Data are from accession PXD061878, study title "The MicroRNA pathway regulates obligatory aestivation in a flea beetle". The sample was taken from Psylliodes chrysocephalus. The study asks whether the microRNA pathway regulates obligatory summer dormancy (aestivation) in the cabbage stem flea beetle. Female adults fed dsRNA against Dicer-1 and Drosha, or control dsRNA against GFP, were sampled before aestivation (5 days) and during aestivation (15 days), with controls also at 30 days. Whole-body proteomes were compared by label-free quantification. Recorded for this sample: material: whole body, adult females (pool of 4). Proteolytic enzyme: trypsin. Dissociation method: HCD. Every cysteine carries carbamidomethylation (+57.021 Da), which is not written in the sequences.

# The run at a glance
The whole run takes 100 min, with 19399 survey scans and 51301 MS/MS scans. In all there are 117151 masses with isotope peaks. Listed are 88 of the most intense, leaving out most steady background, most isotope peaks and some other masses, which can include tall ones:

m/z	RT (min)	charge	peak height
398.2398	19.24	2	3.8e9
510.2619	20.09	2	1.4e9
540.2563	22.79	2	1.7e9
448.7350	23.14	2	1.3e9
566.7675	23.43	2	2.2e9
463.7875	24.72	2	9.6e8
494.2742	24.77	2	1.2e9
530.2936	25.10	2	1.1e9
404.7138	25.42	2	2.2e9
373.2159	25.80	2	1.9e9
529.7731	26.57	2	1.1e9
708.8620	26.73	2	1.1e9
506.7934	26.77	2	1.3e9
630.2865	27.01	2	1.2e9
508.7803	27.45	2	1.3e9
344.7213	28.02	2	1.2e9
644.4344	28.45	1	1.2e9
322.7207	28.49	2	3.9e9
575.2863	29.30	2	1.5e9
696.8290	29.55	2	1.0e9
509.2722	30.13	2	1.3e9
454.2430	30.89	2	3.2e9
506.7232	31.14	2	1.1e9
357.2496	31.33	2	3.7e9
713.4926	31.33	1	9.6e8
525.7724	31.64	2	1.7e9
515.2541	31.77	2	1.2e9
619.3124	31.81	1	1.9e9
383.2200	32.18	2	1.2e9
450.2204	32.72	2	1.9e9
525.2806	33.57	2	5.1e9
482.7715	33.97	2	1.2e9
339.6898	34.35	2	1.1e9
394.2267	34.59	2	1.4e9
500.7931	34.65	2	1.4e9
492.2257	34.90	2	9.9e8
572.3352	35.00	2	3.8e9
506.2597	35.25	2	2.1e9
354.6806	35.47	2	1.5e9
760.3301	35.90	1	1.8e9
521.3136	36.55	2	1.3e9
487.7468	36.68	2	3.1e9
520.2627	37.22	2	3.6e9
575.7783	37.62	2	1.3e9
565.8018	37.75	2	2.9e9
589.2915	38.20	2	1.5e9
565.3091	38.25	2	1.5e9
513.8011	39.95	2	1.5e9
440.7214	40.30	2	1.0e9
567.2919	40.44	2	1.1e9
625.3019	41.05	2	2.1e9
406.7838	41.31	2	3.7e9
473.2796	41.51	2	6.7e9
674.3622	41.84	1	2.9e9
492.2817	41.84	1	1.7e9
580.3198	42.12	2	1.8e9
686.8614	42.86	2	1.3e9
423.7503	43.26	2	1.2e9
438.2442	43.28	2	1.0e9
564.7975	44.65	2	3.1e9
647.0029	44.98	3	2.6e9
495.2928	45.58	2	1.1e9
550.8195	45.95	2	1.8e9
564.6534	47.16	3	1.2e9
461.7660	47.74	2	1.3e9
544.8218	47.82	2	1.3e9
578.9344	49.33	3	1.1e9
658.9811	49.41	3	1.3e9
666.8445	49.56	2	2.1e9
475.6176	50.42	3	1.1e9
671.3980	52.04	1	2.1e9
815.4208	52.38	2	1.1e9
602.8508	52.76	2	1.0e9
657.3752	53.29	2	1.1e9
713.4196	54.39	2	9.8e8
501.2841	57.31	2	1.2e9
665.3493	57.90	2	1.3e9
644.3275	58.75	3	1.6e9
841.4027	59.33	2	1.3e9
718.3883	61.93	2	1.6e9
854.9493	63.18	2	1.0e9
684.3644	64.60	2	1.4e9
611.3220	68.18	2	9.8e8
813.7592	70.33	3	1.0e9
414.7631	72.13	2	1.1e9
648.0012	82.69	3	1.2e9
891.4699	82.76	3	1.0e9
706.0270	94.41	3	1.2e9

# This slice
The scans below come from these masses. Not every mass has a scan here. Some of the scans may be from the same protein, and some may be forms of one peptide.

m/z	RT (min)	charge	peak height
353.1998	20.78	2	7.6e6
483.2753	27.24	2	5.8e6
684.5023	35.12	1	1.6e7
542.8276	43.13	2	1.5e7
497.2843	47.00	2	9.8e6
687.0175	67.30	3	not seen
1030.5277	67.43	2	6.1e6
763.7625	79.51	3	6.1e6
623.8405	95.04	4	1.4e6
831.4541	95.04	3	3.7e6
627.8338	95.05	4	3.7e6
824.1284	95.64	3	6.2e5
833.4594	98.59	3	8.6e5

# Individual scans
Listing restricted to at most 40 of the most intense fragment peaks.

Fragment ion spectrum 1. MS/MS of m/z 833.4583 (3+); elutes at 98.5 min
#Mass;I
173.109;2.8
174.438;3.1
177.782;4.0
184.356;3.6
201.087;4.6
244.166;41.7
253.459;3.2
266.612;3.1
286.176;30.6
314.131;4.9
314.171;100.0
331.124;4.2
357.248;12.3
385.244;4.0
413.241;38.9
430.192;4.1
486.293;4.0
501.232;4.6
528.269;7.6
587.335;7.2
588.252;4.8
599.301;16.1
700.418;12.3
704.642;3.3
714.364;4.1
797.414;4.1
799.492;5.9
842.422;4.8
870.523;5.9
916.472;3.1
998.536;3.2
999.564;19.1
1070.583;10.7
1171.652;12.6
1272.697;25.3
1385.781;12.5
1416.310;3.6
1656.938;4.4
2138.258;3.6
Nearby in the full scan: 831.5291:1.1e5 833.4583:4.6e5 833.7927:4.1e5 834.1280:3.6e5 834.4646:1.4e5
Putative peptide: [+27.9949]-TALVDASGVASLLTTAEAVITEIPK
Probability: 85%
Runners-up: none found
Source protein: Heat shock protein 60 (PSYICH_LOCUS5793, A0A9P0CME0)
Assignments:
201.087: b2
244.166: y2
286.176: a3
314.171: b3
331.124: internal DASG
357.248: y3
385.244: a4
413.241: b4
486.293: y4
528.269: b5
587.335: y5
599.301: b6
700.418: y6
799.492: y7
842.422: b9
870.523: y8
999.564: y9
1171.652: y11
1272.697: y12
1385.781: y13
1656.938: y16

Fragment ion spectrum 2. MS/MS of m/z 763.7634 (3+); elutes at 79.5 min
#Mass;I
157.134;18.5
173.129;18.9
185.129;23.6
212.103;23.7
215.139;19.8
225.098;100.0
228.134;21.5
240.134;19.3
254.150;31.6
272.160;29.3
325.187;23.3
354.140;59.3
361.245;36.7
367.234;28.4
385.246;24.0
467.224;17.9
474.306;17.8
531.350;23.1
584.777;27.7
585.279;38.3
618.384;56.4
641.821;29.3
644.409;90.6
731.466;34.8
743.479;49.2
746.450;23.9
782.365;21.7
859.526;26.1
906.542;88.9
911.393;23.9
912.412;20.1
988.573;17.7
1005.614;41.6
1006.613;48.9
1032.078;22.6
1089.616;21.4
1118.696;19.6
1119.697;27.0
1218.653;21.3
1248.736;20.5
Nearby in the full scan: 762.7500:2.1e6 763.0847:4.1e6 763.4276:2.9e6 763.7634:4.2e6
Putative peptide: unassigned
Seems to contain ions of: SHELSEVEKELVYVGLSLVR/3 at m/z 762.75, with b2 225.098, b3 354.140, b4 467.224, y4 474.306, y6 644.409, y7 743.479, b7 782.365, y8 906.542, y9 1005.614, y10 1118.696

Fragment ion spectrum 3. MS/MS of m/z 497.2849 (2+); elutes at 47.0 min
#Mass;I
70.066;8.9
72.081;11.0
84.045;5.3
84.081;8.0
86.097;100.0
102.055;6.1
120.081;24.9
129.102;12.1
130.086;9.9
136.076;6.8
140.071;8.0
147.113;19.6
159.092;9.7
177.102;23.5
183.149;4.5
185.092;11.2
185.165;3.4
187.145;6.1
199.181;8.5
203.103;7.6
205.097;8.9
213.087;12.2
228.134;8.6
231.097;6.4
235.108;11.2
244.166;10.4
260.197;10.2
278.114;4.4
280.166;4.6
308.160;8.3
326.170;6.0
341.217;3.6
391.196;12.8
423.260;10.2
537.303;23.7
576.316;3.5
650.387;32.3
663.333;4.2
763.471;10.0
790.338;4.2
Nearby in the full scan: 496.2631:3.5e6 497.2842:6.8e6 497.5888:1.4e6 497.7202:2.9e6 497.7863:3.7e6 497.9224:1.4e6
Putative peptide: ETILNYLK
Probability: 99%
Runners-up: none found
Source protein: Single-stranded DNA-binding protein, mitochondrial (PSYICH_LOCUS11208, A0A9P0CZ84)
Assignments:
84.045: immonium E-18
84.081: immonium K-17
86.097: immonium L/I
102.055: a1
129.102: y1-18
130.086: y1-17
136.076: immonium Y
147.113: y1
203.103: a2
213.087: b2-18
228.134: internal LN
231.097: b2
260.197: y2
278.114: internal NY
326.170: b3-18
341.217: internal ILN
391.196: internal LNY
423.260: y3
537.303: y4
650.387: y5
763.471: y6

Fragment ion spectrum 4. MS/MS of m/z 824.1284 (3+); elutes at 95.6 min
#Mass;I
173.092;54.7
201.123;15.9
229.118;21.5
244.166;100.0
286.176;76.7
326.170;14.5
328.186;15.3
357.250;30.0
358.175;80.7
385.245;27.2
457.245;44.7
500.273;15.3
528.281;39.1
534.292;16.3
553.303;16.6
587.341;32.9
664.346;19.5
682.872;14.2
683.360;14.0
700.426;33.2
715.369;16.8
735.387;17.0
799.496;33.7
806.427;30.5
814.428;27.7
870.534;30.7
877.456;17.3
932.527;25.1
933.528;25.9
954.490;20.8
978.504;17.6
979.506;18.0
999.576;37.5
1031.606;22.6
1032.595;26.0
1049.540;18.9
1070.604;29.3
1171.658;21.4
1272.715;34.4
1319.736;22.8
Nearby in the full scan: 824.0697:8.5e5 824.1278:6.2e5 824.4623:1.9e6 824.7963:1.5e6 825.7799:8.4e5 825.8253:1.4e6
Compared with scan 1, the neutral mass is about 27.99 Da lighter. The peaks in common include scan 1's y3, y5, y6, y7, y8, y9, y11 and y12. Moved by the same mass: scan 1's b2 to 173.092, b3 to 286.176, b4 to 385.245, b5 to 500.273, b9 to 814.428.
Putative peptide: TALVDASGVASLLTTAEAVITEIPK
Probability: 99%
Runners-up: none found
Source protein: Heat shock protein 60 (PSYICH_LOCUS5793, A0A9P0CME0)
Assignments:
173.092: b2
201.123: internal SL
244.166: y2
286.176: b3
328.186: internal LVD
357.250: y3
385.245: b4
500.273: b5
553.303: b6-18
587.341: y5
700.426: y6
715.369: b8
799.496: y7
814.428: b9
870.534: y8
954.490: b11-18
999.576: y9
1070.604: y10
1171.658: y11
1272.715: y12

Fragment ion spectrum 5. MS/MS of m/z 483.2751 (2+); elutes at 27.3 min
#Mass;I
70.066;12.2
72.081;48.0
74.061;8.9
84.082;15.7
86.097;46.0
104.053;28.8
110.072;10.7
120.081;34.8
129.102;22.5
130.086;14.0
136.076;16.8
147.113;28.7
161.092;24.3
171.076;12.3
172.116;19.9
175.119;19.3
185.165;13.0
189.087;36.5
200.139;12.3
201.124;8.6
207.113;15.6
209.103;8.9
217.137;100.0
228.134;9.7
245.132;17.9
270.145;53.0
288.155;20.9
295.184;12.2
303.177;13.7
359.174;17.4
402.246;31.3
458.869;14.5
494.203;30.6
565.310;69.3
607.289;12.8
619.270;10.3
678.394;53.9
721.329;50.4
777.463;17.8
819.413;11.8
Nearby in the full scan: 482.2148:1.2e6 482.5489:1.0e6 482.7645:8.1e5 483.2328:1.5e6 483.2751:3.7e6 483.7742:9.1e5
Putative peptide: TSVLYVAGR
Probability: 99%
Runners-up: none found
Source protein: Glycine N-methyltransferase (PSYICH_LOCUS432, A0A9P0CHV2)
Assignments:
72.081: immonium V
74.061: a1
86.097: immonium L/I
136.076: immonium Y
161.092: a2
171.076: b2-18
175.119: y1
189.087: b2
228.134: internal VAG
270.145: b3-18
288.155: b3
303.177: y3
402.246: y4
565.310: y5
678.394: y6
777.463: y7

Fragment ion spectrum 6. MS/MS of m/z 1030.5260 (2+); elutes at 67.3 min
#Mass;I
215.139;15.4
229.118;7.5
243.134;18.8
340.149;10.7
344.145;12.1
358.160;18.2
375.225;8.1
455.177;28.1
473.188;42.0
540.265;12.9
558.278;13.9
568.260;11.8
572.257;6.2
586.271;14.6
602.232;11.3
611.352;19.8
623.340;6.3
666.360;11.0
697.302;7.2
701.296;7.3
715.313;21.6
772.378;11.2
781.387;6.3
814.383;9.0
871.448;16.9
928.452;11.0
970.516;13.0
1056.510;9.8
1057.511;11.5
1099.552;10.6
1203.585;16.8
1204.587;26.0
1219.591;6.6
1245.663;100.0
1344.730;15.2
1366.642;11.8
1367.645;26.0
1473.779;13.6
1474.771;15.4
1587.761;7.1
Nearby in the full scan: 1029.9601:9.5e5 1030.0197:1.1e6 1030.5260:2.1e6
Putative peptide: ELDDIEVPNFYIHVVEK via the M+1 peak
Probability: 99%
Runners-up: none found
Source protein: Glycine N-methyltransferase (PSYICH_LOCUS432, A0A9P0CHV2)
Assignments:
215.139: a2
229.118: internal LD
243.134: b2
340.149: b3-18
344.145: internal LDD
358.160: b3
375.225: y3
455.177: b4-18
473.188: b4
558.278: a5
568.260: b5-18
586.271: b5
611.352: y5
623.340: y10^2
697.302: b6-18
715.313: b6
772.378: internal PNFYIH
814.383: b7
1245.663: y10
1344.730: y11
1473.779: y12
1474.771: y12 13C

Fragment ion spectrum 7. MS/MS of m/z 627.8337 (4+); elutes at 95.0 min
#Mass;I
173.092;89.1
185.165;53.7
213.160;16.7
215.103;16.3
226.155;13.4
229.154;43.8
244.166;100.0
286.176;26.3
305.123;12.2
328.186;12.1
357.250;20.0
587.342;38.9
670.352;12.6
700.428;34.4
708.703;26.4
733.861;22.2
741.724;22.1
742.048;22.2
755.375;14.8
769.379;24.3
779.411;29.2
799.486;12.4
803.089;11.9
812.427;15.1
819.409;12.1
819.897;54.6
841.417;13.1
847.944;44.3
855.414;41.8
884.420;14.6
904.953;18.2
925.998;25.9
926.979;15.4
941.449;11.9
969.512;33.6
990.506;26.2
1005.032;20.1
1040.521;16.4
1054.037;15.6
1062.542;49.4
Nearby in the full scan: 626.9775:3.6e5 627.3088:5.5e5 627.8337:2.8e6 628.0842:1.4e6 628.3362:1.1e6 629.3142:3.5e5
Compared with scan 4, this peptide measures about 37.94 Da heavier. Recurring here: that scan's b2, b3, y2, y3, y5, y6 and y7.
Putative peptide: TALVDASGVASLLTTAEAVITEIPK and a calcium ion in place of two protons (+37.947 Da), position not fixed by the fragments
Probability: 90%
Runners-up: none found
Source protein: Heat shock protein 60 (PSYICH_LOCUS5793, A0A9P0CME0)
Assignments:
173.092: b2
185.165: internal LV-28
213.160: internal LV
215.103: internal VD
226.155: y2-18
244.166: y2
286.176: b3
328.186: internal LVD
357.250: y3
587.342: y5
700.428: y6
799.486: y7
812.427: y15^2
847.944: y16^2
925.998: y18^2
969.512: y19^2
1005.032: y20^2
1054.037: y21-17^2
1062.542: y21^2

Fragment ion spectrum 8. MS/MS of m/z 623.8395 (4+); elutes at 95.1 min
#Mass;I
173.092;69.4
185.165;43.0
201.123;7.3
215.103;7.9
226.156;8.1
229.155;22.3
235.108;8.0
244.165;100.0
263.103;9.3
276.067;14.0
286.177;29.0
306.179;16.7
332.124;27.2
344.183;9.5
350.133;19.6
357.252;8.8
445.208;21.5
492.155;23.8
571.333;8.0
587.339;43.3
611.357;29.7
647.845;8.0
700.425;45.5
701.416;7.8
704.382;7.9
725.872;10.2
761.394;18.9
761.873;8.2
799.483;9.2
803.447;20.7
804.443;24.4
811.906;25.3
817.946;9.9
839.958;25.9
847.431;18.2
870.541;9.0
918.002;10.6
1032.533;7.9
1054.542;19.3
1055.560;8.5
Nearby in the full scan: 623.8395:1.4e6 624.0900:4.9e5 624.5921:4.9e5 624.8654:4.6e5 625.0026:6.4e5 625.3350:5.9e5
Relative to scan 4, the neutral mass is about 21.97 Da heavier. The peaks in common include scan 4's b2, b3, y2, y3, y5, y6, y7 and y8.
Putative peptide: TALVDASGVASLLTTAEAVITEIPK with a sodium ion in place of a proton (+21.982 Da) (unlocalised)
Probability: 90%
Runners-up: none found
Source protein: Heat shock protein 60 (PSYICH_LOCUS5793, A0A9P0CME0)
Assignments:
173.092: b2
201.123: internal SL
215.103: internal VD
226.156: y2-18
244.165: y2
286.177: b3
344.183: internal ITE
357.252: y3
587.339: y5
647.845: y12^2
700.425: y6
704.382: y13^2
799.483: y7
804.443: y15^2
839.958: y16^2
870.541: y8
918.002: y18^2
1054.542: y21^2

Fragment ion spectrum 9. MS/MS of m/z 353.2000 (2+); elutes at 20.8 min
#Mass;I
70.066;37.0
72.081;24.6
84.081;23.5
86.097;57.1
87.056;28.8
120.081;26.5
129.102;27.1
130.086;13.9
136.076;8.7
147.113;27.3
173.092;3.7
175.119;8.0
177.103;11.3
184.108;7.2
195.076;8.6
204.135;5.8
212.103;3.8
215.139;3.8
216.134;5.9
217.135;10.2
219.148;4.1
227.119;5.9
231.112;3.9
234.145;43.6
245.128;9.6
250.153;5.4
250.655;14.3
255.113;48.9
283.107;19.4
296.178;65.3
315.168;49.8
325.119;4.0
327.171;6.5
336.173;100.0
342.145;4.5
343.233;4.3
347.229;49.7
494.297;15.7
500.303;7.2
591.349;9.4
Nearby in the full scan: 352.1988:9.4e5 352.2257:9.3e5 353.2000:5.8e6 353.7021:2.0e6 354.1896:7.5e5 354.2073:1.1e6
Putative peptide: no reliable match

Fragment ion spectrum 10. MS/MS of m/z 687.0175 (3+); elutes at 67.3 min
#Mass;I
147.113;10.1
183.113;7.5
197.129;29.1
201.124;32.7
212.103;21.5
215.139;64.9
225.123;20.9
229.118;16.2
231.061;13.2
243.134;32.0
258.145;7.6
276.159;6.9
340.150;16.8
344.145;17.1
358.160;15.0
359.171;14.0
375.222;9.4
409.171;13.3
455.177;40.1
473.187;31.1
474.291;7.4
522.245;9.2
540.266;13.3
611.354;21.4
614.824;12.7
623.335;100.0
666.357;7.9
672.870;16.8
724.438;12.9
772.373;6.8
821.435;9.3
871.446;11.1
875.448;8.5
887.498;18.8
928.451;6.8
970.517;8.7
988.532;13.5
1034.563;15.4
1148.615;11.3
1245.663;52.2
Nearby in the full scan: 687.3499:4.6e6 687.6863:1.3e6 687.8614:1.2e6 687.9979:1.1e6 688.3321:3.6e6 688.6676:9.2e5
Putative peptide: ELDDIEVPNFYIHVVEK
Probability: 99%
Runners-up: none found
Source protein: Glycine N-methyltransferase (PSYICH_LOCUS432, A0A9P0CHV2)
Assignments:
147.113: y1
197.129: internal VP
201.124: internal LD-28
212.103: internal PN
215.139: a2
225.123: b2-18
229.118: internal LD
231.061: internal DD
243.134: b2
258.145: y2-18
276.159: y2
340.150: b3-18
344.145: internal LDD
358.160: b3
359.171: internal PNF
375.222: y3
455.177: b4-18
473.187: b4
474.291: y4
611.354: y5
614.824: y10-17^2
623.335: y10^2
672.870: y11^2
724.438: y6
772.373: internal PNFYIH
887.498: y7
1034.563: y8
1148.615: y9
1245.663: y10

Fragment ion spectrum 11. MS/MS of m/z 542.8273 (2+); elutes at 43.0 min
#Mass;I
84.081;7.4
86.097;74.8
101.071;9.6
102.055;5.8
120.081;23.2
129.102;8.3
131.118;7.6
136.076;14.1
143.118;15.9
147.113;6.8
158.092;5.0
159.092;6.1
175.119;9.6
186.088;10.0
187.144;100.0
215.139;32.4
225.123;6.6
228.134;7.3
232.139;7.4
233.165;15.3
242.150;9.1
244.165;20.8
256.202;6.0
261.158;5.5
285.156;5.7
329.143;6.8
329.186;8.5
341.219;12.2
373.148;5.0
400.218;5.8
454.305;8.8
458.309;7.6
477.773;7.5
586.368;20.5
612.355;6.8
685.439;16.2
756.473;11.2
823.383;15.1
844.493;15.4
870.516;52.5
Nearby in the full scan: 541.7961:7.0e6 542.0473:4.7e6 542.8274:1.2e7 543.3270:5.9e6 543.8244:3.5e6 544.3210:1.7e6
Putative peptide: TINAVQLLGR
Probability: 99%
Runners-up: none found
Source protein: Single-stranded DNA-binding protein, mitochondrial (PSYICH_LOCUS11208, A0A9P0CZ84)
Assignments:
86.097: immonium L/I
101.071: immonium Q
158.092: y1-17
175.119: y1
186.088: internal NA
187.144: a2
215.139: b2
228.134: internal IN
232.139: y2
242.150: internal QL
285.156: internal NAV
329.186: b3
341.219: internal VQL
400.218: b4
454.305: internal VQLL
458.309: y4
586.368: y5
685.439: y6
756.473: y7
870.516: y8

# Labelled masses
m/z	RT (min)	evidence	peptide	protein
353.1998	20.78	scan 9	no label	-
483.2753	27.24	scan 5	TSVLYVAGR	Glycine N-methyltransferase (A0A9P0CHV2)
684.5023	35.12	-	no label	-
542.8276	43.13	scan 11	TINAVQLLGR	Single-stranded DNA-binding protein, mitochondrial (A0A9P0CZ84)
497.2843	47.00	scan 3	ETILNYLK	Single-stranded DNA-binding protein, mitochondrial (A0A9P0CZ84)
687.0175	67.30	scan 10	ELDDIEVPNFYIHVVEK	Glycine N-methyltransferase (A0A9P0CHV2)
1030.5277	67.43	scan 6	ELDDIEVPNFYIHVVEK via the M+1 peak	Glycine N-methyltransferase (A0A9P0CHV2)
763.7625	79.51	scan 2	no label	-
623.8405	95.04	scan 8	TALVDASGVASLLTTAEAVITEIPK with a sodium ion in place of a proton (+21.982 Da) (unlocalised)	Heat shock protein 60 (A0A9P0CME0)
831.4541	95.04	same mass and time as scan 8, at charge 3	TALVDASGVASLLTTAEAVITEIPK and a sodium ion in place of a proton (+21.982 Da), position not fixed by the fragments	Heat shock protein 60 (A0A9P0CME0)
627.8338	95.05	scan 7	TALVDASGVASLLTTAEAVITEIPK and a calcium ion in place of two protons (+37.947 Da), position not fixed by the fragments	Heat shock protein 60 (A0A9P0CME0)
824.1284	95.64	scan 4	TALVDASGVASLLTTAEAVITEIPK	Heat shock protein 60 (A0A9P0CME0)
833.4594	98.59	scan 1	[+27.9949]-TALVDASGVASLLTTAEAVITEIPK	Heat shock protein 60 (A0A9P0CME0)

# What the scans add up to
- Scans 3 and 11: 2 peptides of Single-stranded DNA-binding protein, mitochondrial (PSYICH_LOCUS11208, A0A9P0CZ84). These scans cover residues 64-73 and 124-131 of its 172 residues.
- Scans 5, 6 and 10: 2 peptides of Glycine N-methyltransferase (PSYICH_LOCUS432, A0A9P0CHV2). These scans cover residues 206-214 and 279-295 of its 300 residues.